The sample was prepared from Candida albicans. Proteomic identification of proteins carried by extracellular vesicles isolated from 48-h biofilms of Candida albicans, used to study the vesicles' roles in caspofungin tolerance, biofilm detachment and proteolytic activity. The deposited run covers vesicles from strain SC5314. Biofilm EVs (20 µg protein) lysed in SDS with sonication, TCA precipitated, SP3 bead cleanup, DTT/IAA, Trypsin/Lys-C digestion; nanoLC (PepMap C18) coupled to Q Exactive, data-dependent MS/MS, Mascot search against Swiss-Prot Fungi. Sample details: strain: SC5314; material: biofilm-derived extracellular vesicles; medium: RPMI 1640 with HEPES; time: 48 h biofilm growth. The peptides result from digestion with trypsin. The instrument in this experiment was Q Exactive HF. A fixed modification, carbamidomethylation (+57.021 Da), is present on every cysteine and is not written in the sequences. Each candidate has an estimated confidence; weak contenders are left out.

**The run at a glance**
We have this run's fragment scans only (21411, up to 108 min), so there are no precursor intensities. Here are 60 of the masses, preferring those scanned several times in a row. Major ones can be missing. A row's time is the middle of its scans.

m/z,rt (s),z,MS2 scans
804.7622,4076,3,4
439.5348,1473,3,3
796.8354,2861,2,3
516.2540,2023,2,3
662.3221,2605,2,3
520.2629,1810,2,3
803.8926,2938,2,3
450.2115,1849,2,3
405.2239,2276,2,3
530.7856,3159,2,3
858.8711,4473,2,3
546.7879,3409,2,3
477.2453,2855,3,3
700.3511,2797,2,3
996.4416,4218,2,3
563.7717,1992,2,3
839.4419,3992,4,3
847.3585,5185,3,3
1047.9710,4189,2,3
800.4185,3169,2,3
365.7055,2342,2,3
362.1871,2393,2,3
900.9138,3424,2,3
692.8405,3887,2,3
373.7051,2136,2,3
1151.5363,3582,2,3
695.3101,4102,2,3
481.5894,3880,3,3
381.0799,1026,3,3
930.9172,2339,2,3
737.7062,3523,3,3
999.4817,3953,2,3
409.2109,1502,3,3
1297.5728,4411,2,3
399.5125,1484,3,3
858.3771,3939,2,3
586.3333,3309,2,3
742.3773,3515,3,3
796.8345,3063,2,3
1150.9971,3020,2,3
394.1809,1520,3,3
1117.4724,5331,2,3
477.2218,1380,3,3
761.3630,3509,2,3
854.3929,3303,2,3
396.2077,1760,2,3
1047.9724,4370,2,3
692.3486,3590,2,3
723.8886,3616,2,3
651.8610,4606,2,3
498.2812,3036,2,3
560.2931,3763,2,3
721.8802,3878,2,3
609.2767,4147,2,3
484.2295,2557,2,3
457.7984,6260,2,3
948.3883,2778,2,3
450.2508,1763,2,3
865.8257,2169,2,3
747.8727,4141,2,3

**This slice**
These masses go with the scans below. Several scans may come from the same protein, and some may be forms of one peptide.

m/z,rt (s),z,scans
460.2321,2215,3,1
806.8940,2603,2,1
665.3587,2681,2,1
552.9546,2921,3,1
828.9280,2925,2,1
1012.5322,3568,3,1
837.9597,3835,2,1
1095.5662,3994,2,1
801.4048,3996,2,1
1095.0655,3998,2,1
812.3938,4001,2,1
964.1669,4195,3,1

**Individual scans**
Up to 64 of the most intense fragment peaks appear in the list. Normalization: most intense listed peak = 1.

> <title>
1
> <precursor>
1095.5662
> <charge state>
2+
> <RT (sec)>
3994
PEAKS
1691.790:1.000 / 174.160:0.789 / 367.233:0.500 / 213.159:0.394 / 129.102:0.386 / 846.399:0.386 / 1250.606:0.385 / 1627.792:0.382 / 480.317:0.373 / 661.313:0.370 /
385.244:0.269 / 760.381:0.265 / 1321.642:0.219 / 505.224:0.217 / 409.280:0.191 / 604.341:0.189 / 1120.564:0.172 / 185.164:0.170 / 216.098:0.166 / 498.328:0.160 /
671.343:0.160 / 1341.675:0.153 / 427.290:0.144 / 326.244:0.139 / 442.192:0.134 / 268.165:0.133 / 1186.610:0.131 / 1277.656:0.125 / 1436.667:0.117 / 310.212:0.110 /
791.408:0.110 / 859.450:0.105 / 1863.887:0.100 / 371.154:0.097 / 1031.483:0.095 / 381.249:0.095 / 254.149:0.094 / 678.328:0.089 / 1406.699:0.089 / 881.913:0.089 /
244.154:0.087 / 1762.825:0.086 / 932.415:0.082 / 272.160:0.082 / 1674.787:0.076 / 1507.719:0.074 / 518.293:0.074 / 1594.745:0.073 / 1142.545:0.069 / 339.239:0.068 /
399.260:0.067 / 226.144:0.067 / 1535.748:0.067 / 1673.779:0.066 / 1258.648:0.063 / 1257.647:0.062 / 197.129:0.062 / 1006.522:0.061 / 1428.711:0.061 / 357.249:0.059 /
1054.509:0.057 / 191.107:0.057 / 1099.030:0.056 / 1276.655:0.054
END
Peak labels:
* 505.224 = y4
* 661.313 = y6 +GV
* 760.381 = y7 +V
* 859.450 = y8 +V
* 1006.522 = y9 +F
* 1250.606 = y11 +PM(+15.99)
* 1321.642 = y12 +A
* 1436.667 = y13 +D
* 1507.719 = y14 +A
* 1594.745 = y15 +S
* 1691.790 = y16 +P
* 846.399 = y16(2+)
* 1762.825 = y17 +A
* 881.913 = y17(2+)
* 1863.887 = y18 +T
* 213.159 = b2 +VI
* 326.244 = b3 +I
* 427.290 = b4 +T
* 498.328 = b5 +A
* 129.102 = y1-H2O
* 1186.610 = y11-CH4SO
* 1257.647 = y12-CH4SO
* 1627.792 = y16-CH4SO
* 1673.779 = y16-H2O
* 409.280 = b4-H2O
* 480.317 = b5-H2O
* 185.164 = a2
* 371.154 = PSAD internal
* 399.260 = IITA internal
* 442.192 = PSADA internal
* 1258.648 = y12-CH4SO+i
* 1674.787 = y16-H2O+i
Suggested sequence: VIITAPSADAPM(+15.99)FVVGVNEDK with an M+1 precursor
Confidence: 0.99
Close rivals: n/a

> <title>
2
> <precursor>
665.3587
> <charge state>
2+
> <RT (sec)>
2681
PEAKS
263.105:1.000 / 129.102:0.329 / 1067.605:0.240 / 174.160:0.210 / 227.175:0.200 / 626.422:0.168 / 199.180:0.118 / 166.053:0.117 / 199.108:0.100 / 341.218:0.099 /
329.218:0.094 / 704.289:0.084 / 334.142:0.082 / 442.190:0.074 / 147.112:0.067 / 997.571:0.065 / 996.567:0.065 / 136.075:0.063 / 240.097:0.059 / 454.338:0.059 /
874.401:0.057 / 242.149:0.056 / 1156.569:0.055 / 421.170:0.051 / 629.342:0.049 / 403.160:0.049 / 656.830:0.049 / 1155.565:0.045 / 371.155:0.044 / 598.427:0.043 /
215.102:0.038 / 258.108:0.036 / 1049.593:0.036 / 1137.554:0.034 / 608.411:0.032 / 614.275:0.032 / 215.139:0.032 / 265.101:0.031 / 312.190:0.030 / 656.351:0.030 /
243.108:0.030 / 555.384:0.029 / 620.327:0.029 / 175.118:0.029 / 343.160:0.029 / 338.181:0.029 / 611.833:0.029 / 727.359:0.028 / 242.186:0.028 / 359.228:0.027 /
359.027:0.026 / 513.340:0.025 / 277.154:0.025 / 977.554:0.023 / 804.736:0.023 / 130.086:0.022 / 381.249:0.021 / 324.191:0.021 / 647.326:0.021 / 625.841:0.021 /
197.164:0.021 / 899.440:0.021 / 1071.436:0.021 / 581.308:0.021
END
Peak labels:
* 166.053 = y1 +M(+15.99)
* 263.105 = y2 +P
* 334.142 = y3 +A
* 704.289 = y7
* 454.338 = b4
* 555.384 = b5 +T
* 626.422 = b6 +A
* 996.567 = b10
* 1067.605 = b11 +A
* 199.108 = y2-CH4SO
* 608.411 = b6-H2O
* 1049.593 = b11-H2O
* 598.427 = a6
* 656.351 = precursor-H2O(2+)
* 199.180 = II-CO internal
* 215.139 = IT internal
* 227.175 = II internal
* 258.108 = ADA internal
* 371.155 = PSAD internal
* 442.190 = PSADA internal
* 997.571 = b10+i
Suggested sequence: KVIITAPSADAPM(+15.99)
Confidence: 0.99
Close rivals: n/a

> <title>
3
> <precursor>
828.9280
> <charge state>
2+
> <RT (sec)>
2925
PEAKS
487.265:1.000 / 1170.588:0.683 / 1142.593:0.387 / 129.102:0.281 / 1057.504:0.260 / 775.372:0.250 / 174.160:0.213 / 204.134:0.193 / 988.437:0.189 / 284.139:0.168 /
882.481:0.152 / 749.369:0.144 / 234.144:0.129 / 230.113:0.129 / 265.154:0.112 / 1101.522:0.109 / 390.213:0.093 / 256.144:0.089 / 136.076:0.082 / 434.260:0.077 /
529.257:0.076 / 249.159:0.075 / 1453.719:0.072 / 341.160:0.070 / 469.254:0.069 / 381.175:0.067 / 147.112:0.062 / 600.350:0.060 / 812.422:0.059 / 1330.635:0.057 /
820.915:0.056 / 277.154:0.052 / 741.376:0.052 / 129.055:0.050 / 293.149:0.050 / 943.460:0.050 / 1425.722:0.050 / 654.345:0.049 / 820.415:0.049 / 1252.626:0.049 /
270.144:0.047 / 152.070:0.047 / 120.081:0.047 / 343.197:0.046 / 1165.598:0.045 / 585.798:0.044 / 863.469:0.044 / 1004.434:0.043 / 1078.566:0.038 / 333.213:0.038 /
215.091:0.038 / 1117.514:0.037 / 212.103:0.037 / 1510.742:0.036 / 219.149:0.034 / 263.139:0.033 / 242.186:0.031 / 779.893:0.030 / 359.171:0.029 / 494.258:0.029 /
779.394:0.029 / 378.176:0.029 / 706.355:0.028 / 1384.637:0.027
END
Peak labels:
* 147.112 = y1 +K
* 204.134 = y2 +G
* 390.213 = y3 +W
* 487.265 = y4 +P
* 600.350 = y5 +I
* 882.481 = y8 +PAN
* 779.394 = y13(2+)
* 775.372 = b6
* 943.460 = b8 +PA
* 1057.504 = b9 +N
* 529.257 = b9(2+)
* 1170.588 = b10 +I
* 585.798 = b10(2+)
* 1453.719 = b12 +PW
* 1510.742 = b13 +G
* 129.102 = y1-H2O
* 469.254 = y4-H2O
* 219.149 = a2
* 1142.593 = a10
* 1425.722 = a12
* 820.415 = precursor-NH3(2+)
* 256.144 = PW-CO internal
* 284.139 = PW internal
* 341.160 = PWG internal
* 120.081 = immonium F
* 779.893 = y13(2+)+i
* 820.915 = precursor-NH3(2+)+i
Suggested sequence: VFQERDPANIPWGK
Confidence: 0.99
Close rivals: n/a

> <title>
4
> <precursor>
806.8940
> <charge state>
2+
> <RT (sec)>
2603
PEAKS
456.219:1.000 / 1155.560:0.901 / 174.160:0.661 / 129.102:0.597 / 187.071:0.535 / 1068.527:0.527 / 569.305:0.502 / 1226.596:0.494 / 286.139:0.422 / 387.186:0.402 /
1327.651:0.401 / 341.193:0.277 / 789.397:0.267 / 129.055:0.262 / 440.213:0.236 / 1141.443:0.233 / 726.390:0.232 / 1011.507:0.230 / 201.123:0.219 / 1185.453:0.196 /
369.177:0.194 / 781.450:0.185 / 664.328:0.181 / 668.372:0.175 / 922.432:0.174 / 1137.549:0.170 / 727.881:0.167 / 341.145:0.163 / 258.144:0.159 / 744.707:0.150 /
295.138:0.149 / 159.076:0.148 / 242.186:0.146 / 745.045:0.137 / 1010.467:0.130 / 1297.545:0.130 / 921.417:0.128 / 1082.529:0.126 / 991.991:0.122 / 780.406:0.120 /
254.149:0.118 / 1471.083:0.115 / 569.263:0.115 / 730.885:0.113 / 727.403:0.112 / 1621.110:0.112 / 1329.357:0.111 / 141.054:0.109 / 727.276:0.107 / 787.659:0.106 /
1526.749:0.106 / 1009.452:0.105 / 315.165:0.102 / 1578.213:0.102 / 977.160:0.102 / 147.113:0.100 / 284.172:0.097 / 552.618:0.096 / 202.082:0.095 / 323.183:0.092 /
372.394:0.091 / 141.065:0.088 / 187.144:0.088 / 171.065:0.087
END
Peak labels:
* 147.113 = y1 +K
* 284.172 = y2 +H
* 341.193 = y3 +G
* 456.219 = y4 +D
* 569.305 = y5 +I
* 668.372 = y6 +V
* 781.450 = y7 +L
* 1011.507 = y9 +DD
* 1068.527 = y10 +G
* 1155.560 = y11 +S
* 1226.596 = y12 +A
* 1327.651 = y13 +T
* 664.328 = y13(2+)
* 187.071 = b2 +GE
* 286.139 = b3 +V
* 387.186 = b4 +T
* 129.102 = y1-H2O
* 323.183 = y3-H2O
* 1137.549 = y11-H2O
* 369.177 = b4-H2O
* 440.213 = b5-H2O
* 159.076 = a2
* 258.144 = a3
* 201.123 = VT internal
Suggested sequence: GEVTASGDDLVIDGHK
Confidence: 0.99
Close rivals: n/a

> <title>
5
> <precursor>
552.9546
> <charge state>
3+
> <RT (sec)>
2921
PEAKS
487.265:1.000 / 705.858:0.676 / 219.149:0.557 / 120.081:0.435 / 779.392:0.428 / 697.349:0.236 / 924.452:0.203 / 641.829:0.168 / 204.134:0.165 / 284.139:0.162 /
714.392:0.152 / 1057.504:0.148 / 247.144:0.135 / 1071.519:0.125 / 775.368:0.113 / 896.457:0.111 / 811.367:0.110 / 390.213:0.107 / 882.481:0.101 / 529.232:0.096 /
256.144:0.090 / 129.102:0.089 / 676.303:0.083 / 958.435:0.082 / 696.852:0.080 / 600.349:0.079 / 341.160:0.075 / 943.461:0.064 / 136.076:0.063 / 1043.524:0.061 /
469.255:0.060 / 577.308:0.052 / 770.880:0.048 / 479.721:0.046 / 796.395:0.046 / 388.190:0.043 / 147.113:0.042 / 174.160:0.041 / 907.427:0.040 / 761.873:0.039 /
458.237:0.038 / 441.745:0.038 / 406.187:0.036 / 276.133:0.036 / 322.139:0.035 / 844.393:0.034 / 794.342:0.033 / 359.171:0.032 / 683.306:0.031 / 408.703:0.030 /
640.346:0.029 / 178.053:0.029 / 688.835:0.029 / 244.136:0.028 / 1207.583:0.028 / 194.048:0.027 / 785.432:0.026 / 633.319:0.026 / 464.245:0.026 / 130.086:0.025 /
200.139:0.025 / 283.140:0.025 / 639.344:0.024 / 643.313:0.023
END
The same neutral mass as scan 3, at another charge and at about the same time. Shared peaks include scan 3's b9, y1, y2, y3, y4, y5, y8 and y13(2+).
Peak labels:
* 147.113 = y1 +K
* 204.134 = y2 +G
* 390.213 = y3 +W
* 487.265 = y4 +P
* 244.136 = y4(2+)
* 600.349 = y5 +I
* 714.392 = y6 +N
* 785.432 = y7 +A
* 882.481 = y8 +P
* 441.745 = y8(2+)
* 577.308 = y10(2+) +RD
* 641.829 = y11(2+) +E
* 705.858 = y12(2+) +Q
* 779.392 = y13(2+) +F
* 247.144 = b2 +VF
* 775.368 = b6
* 388.190 = b6(2+)
* 943.461 = b8 +PA
* 1057.504 = b9 +N
* 129.102 = y1-H2O
* 130.086 = y1-NH3
* 469.255 = y4-H2O
* 633.319 = y11-NH3(2+)
* 696.852 = y12-H2O(2+)
* 697.349 = y12-NH3(2+)
* 770.880 = y13-NH3(2+)
* 643.313 = b5-NH3
* 219.149 = a2
* 256.144 = PW-CO internal
* 276.133 = FQ internal
* 283.140 = PAN internal
* 284.139 = PW internal
* 341.160 = PWG internal
* 529.232 = QERD internal
* 120.081 = immonium F
Suggested sequence: VFQERDPANIPWGK
Confidence: 0.99
Close rivals: n/a

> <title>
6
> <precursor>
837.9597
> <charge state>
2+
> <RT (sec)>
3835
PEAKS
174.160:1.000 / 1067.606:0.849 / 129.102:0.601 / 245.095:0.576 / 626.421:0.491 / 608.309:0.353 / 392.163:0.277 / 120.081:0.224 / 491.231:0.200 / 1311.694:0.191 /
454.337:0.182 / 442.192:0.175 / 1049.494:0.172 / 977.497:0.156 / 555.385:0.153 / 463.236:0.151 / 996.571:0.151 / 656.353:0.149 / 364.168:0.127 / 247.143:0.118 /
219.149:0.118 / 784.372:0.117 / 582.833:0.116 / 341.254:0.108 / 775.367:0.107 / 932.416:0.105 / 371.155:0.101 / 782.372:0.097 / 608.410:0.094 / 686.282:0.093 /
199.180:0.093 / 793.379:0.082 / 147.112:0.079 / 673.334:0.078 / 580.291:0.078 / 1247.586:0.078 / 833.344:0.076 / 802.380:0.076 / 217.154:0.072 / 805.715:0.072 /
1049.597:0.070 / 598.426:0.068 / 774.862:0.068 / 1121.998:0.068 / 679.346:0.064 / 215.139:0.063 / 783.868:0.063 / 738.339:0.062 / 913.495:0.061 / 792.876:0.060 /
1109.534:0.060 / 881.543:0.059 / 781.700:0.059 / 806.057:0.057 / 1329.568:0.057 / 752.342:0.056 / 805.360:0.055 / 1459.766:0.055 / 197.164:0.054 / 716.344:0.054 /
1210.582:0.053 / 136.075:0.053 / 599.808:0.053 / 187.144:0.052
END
Compared with scan 2, the neutral mass is about 345.20 Da heavier. The peaks in common include that scan's b4, b5, b6, b10 and b11. Shifted by that mass: scan 2's y2 to 608.309 (y5 here), y3 to 679.346 (y6 here), y7 to 1049.494 (y10 here).
Peak labels:
* 217.154 = y2 +VV
* 608.309 = y5 +PM(+15.99)F
* 679.346 = y6 +A
* 1049.494 = y10
* 341.254 = b3 +KVI
* 454.337 = b4 +I
* 555.385 = b5 +T
* 626.421 = b6 +A
* 881.543 = b9 +PSA
* 996.571 = b10 +D
* 1067.606 = b11 +A
* 582.833 = b12(2+) +P
* 1311.694 = b13 +M(+15.99)
* 656.353 = b13(2+)
* 608.410 = b6-H2O
* 1049.597 = b11-H2O
* 598.426 = a6
* 371.155 = PSAD internal
* 392.163 = PM(+15.99)F internal
* 442.192 = PSADA internal
* 491.231 = PM(+15.99)FV internal
* 120.081 = immonium F
Suggested sequence: KVIITAPSADAPM(+15.99)FVV
Confidence: 0.99
Close rivals: n/a

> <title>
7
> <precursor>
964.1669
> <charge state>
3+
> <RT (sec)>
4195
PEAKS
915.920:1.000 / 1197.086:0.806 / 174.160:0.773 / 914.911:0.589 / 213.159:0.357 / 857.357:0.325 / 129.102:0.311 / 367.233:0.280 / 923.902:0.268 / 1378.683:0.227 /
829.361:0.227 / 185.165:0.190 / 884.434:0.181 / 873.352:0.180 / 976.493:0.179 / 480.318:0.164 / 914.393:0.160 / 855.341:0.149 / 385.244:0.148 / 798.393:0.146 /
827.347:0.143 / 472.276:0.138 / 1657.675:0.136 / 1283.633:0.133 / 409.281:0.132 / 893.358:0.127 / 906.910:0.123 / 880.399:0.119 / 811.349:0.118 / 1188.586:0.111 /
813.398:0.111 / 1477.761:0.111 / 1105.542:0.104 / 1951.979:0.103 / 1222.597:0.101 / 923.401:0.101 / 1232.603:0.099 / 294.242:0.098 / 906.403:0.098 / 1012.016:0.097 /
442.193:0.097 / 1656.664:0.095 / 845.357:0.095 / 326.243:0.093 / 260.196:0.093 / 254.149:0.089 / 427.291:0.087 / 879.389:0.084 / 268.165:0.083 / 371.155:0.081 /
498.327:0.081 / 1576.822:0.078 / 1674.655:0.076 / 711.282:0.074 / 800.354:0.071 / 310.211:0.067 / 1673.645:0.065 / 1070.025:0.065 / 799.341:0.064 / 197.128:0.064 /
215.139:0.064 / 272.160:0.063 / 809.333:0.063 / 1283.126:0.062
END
Peak labels:
* 260.196 = y2 +LK
* 472.276 = y4 +PD
* 1222.597 = y10
* 1378.683 = y12 +GV
* 1477.761 = y13 +V
* 1576.822 = y14 +V
* 1951.979 = y17 +PMF
* 976.493 = y17(2+)
* 1012.016 = y18(2+) +A
* 1197.086 = y22(2+)
* 1232.603 = y23(2+) +A
* 1283.126 = y24(2+) +T
* 213.159 = b2 +VI
* 326.243 = b3 +I
* 427.291 = b4 +T
* 498.327 = b5 +A
* 129.102 = y1-H2O
* 409.281 = b4-H2O
* 480.318 = b5-H2O
* 185.165 = a2
* 371.155 = PSAD internal
* 442.193 = PSADA internal
* 1283.633 = y24(2+)+i
Suggested sequence: VIITAPSADAPMFVVGVNEDKYTPDLK
Confidence: 0.90
Close rivals: n/a

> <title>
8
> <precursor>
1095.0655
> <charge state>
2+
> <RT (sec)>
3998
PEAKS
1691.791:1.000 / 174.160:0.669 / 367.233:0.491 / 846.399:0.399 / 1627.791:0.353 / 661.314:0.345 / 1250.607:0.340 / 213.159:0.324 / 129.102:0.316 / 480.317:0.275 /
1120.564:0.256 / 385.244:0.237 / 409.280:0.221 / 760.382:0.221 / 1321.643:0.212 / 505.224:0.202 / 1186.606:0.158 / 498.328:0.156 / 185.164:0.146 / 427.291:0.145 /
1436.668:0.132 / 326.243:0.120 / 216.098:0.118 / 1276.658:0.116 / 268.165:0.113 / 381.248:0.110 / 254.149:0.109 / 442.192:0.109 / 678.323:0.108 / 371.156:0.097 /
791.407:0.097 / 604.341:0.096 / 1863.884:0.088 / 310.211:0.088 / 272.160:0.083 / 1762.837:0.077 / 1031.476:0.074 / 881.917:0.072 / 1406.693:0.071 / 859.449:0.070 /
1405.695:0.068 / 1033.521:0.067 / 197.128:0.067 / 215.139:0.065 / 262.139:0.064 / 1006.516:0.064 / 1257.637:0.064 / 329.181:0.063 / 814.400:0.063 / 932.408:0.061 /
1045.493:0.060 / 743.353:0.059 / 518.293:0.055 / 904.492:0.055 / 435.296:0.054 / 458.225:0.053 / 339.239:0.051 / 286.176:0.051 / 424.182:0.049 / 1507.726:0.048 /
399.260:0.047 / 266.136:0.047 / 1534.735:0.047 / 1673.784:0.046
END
Compared with scan 7, the neutral mass is about 701.36 Da lighter. Recurring here: that scan's b2, b3, b4 and b5. Moved by the same mass, divided by the ion's charge: scan 7's y17 to 1250.607 (y11 here), y22(2+) to 846.399 (y16(2+) here), y23(2+) to 881.917 (y17(2+) here).
Peak labels:
* 262.139 = y2 +DK
* 505.224 = y4 +NE
* 661.314 = y6 +GV
* 760.382 = y7 +V
* 859.449 = y8 +V
* 1006.516 = y9 +F
* 1250.607 = y11 +PM(+15.99)
* 1321.643 = y12 +A
* 1436.668 = y13 +D
* 1691.791 = y16 +PSA
* 846.399 = y16(2+)
* 1762.837 = y17 +A
* 881.917 = y17(2+)
* 1863.884 = y18 +T
* 213.159 = b2 +VI
* 326.243 = b3 +I
* 427.291 = b4 +T
* 498.328 = b5 +A
* 129.102 = y1-H2O
* 743.353 = y7-NH3
* 1186.606 = y11-CH4SO
* 1257.637 = y12-CH4SO
* 1627.791 = y16-CH4SO
* 1673.784 = y16-H2O
* 814.400 = y16-CH4SO(2+)
* 409.280 = b4-H2O
* 480.317 = b5-H2O
* 185.164 = a2
* 197.128 = IT-H2O internal
* 215.139 = IT internal
* 268.165 = ITA-H2O internal
* 286.176 = ITA internal
* 371.156 = PSAD internal
* 399.260 = IITA internal
* 442.192 = PSADA internal
Suggested sequence: VIITAPSADAPM(+15.99)FVVGVNEDK
Confidence: 0.99
Close rivals: n/a

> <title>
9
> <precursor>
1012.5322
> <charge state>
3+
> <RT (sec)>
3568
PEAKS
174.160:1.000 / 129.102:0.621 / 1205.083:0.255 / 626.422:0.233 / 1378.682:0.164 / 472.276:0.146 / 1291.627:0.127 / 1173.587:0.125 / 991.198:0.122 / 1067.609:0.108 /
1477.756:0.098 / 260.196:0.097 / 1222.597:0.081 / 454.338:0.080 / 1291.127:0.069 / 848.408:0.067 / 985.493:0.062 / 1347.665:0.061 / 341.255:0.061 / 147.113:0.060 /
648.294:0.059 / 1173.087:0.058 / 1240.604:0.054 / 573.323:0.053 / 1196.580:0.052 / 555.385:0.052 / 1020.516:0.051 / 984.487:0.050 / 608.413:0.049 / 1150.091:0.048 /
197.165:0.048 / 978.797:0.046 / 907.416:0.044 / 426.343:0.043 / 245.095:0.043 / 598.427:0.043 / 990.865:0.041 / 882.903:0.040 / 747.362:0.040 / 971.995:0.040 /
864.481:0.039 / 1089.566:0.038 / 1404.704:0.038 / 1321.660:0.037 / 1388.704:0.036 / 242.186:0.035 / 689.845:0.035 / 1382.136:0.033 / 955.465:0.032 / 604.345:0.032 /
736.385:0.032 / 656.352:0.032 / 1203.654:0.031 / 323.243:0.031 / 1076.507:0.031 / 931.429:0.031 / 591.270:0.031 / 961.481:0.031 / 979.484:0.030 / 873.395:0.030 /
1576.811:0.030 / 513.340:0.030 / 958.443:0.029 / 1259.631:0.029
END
Peak labels:
* 147.113 = y1 +K
* 260.196 = y2 +L
* 472.276 = y4 +PD
* 573.323 = y5 +T
* 736.385 = y6 +Y
* 864.481 = y7 +K
* 1222.597 = y10 +NED
* 1321.660 = y11 +V
* 1378.682 = y12 +G
* 689.845 = y12(2+)
* 1477.756 = y13 +V
* 1576.811 = y14 +V
* 984.487 = y17(2+) +PM(+15.99)F
* 1205.083 = y22(2+)
* 1240.604 = y23(2+) +A
* 1291.127 = y24(2+) +T
* 1347.665 = y25(2+) +I
* 341.255 = b3 +KVI
* 454.338 = b4 +I
* 555.385 = b5 +T
* 626.422 = b6 +A
* 1067.609 = b11
* 656.352 = b13(2+) +PM(+15.99)
* 1150.091 = b22(2+)
* 129.102 = y1-H2O
* 242.186 = y2-H2O
* 1173.087 = y22-CH4SO(2+)
* 1196.580 = y22-NH3(2+)
* 323.243 = b3-H2O
* 608.413 = b6-H2O
* 426.343 = a4
* 598.427 = a6
* 990.865 = precursor-CH4SO(3+)
* 991.198 = precursor-CH4SO(3+)+i
* 1173.587 = y22-CH4SO(2+)+i
* 1291.627 = y24(2+)+i
Suggested sequence: KVIITAPSADAPM(+15.99)FVVGVNEDKYTPDLK with an M+1 precursor
Confidence: 0.99
Close rivals: n/a

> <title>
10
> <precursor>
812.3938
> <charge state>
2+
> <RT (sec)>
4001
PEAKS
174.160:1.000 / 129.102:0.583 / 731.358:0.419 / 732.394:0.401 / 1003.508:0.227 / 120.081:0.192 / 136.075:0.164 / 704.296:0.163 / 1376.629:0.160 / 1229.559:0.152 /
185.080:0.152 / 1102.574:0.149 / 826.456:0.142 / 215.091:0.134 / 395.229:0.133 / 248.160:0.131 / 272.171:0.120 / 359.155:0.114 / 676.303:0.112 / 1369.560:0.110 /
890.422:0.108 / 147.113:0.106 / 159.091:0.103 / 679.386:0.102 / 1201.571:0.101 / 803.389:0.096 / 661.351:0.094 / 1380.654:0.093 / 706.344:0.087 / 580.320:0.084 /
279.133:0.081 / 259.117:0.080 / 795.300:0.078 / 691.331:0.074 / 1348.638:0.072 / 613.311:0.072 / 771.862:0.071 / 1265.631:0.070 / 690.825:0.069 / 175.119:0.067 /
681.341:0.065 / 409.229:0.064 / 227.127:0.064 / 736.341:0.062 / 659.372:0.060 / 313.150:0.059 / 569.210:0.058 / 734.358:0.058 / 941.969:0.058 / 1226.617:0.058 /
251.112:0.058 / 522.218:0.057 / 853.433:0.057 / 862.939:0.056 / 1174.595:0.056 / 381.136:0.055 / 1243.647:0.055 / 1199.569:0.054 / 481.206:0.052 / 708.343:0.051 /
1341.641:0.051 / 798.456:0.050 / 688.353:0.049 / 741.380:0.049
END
Peak labels:
* 147.113 = y1 +K
* 248.160 = y2 +T
* 395.229 = y3 +F
* 890.422 = y8
* 1003.508 = y9 +I
* 1102.574 = y10 +V
* 1265.631 = y11 +Y
* 1380.654 = y12 +D
* 359.155 = b4
* 522.218 = b5 +Y
* 1229.559 = b12
* 1376.629 = b13 +F
* 129.102 = y1-H2O
* 731.358 = y13-H2O(2+)
* 1201.571 = a12
* 1348.638 = a13
* 803.389 = precursor-H2O(2+)
* 120.081 = immonium F
* 136.075 = immonium Y
Suggested sequence: SGVDYVIESTGVFTK with a sodium ion in place of a proton (+21.982 Da) (unlocalised)
Confidence: 0.90
Close rivals: n/a

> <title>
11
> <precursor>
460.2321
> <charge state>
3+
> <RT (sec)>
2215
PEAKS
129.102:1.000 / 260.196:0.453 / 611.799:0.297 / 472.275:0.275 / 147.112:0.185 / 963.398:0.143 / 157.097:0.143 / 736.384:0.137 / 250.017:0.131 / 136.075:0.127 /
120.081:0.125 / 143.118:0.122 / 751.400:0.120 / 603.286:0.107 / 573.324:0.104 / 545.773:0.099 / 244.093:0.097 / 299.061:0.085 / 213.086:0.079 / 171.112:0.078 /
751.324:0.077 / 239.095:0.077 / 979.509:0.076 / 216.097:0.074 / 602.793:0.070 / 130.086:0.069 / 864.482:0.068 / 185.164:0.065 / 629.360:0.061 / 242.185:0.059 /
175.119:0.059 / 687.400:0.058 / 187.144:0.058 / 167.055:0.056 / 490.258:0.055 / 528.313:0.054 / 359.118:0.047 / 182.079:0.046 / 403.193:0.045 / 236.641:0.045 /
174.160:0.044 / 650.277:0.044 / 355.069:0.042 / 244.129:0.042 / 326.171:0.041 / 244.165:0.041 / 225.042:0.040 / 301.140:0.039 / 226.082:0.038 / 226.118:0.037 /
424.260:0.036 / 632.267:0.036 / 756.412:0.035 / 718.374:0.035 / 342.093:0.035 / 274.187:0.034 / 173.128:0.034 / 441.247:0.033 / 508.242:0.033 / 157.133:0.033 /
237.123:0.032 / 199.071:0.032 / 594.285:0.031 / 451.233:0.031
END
Peak labels:
* 147.112 = y1 +K
* 260.196 = y2 +L
* 472.275 = y4 +PD
* 236.641 = y4(2+)
* 573.324 = y5 +T
* 736.384 = y6 +Y
* 864.482 = y7 +K
* 979.509 = y8 +D
* 490.258 = y8(2+)
* 611.799 = y10(2+) +NE
* 157.097 = b2 +GV
* 130.086 = y1-NH3
* 242.185 = y2-H2O
* 718.374 = y6-H2O
* 545.773 = y9-H2O(2+)
* 602.793 = y10-H2O(2+)
* 603.286 = y10-NH3(2+)
* 129.102 = a2
* 213.086 = PD internal
* 216.097 = NE-CO internal
* 226.082 = NE-H2O internal
* 244.093 = NE internal
* 244.129 = DK internal
* 326.171 = PDL internal
* 359.118 = NED internal
* 508.242 = DKYT internal
* 136.075 = immonium Y
Suggested sequence: GVNEDKYTPDLK
Confidence: 0.99
Close rivals: n/a

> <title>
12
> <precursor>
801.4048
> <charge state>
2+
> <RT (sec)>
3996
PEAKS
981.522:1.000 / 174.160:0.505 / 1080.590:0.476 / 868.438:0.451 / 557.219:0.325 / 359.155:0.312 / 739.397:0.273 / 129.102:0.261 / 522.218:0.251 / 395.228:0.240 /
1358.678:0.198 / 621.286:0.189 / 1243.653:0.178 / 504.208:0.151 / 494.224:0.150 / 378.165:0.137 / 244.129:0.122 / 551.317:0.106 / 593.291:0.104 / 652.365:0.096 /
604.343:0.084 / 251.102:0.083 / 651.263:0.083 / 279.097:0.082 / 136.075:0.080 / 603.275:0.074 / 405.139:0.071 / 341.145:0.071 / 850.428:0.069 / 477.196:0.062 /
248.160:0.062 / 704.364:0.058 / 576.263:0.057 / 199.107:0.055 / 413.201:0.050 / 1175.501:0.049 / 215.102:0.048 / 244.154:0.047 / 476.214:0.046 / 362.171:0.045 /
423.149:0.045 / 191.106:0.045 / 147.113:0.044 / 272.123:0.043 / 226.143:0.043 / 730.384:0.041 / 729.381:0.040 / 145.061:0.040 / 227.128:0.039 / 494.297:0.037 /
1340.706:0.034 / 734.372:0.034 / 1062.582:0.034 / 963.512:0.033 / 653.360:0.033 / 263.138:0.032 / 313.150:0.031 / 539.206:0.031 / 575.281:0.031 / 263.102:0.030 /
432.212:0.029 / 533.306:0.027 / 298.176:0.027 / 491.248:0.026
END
Relative to scan 10, this peptide measures about 21.98 Da lighter. Recurring here: that scan's b4, b5, y1, y2 and y3. Shifted by that mass: scan 10's y8 to 868.438, y9 to 981.522, y10 to 1080.590, y11 to 1243.653, y12 to 1358.678.
Peak labels:
* 147.113 = y1 +K
* 248.160 = y2 +T
* 395.228 = y3 +F
* 494.297 = y4 +V
* 551.317 = y5 +G
* 652.365 = y6 +T
* 739.397 = y7 +S
* 868.438 = y8 +E
* 981.522 = y9 +I
* 1080.590 = y10 +V
* 1243.653 = y11 +Y
* 1358.678 = y12 +D
* 729.381 = y13(2+) +V
* 145.061 = b2 +SG
* 244.129 = b3 +V
* 359.155 = b4 +D
* 522.218 = b5 +Y
* 621.286 = b6 +V
* 734.372 = b7 +I
* 129.102 = y1-H2O
* 533.306 = y5-H2O
* 850.428 = y8-H2O
* 963.512 = y9-H2O
* 1062.582 = y10-H2O
* 341.145 = b4-H2O
* 504.208 = b5-H2O
* 603.275 = b6-H2O
* 494.224 = a5
* 593.291 = a6
* 215.102 = VD internal
* 251.102 = DY-CO internal
* 263.138 = YV internal
* 272.123 = GVD internal
* 279.097 = DY internal
* 378.165 = VDY internal
* 491.248 = DYVI internal
* 136.075 = immonium Y
Suggested sequence: SGVDYVIESTGVFTK
Confidence: 0.99
Close rivals: n/a

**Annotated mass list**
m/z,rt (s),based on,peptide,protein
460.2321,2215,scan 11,GVNEDKYTPDLK,TDH3
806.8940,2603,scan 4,GEVTASGDDLVIDGHK,TDH3
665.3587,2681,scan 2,KVIITAPSADAPM(+15.99),TDH3
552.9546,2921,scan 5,VFQERDPANIPWGK,TDH3
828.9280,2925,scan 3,VFQERDPANIPWGK,TDH3
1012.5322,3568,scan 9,KVIITAPSADAPM(+15.99)FVVGVNEDKYTPDLK with an M+1 precursor,TDH3
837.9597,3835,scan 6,KVIITAPSADAPM(+15.99)FVV,TDH3
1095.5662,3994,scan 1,VIITAPSADAPM(+15.99)FVVGVNEDK with an M+1 precursor,TDH3
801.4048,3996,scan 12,SGVDYVIESTGVFTK,TDH3
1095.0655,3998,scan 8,VIITAPSADAPM(+15.99)FVVGVNEDK,TDH3
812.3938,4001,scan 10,"SGVDYVIESTGVFTK, carrying a sodium ion in place of a proton (+21.982 Da) at an undetermined site",TDH3
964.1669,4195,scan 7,VIITAPSADAPMFVVGVNEDKYTPDLK,TDH3

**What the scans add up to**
- Scans 1, 2, 3, 4, 5, 6, 7, 8, 9, 10, 11 and 12: 9 peptides of Glyceraldehyde-3-phosphate dehydrogenase (TDH3, Q5ADM7). These scans cover residues 57-72, 75-103 and 117-144 of its 335 residues.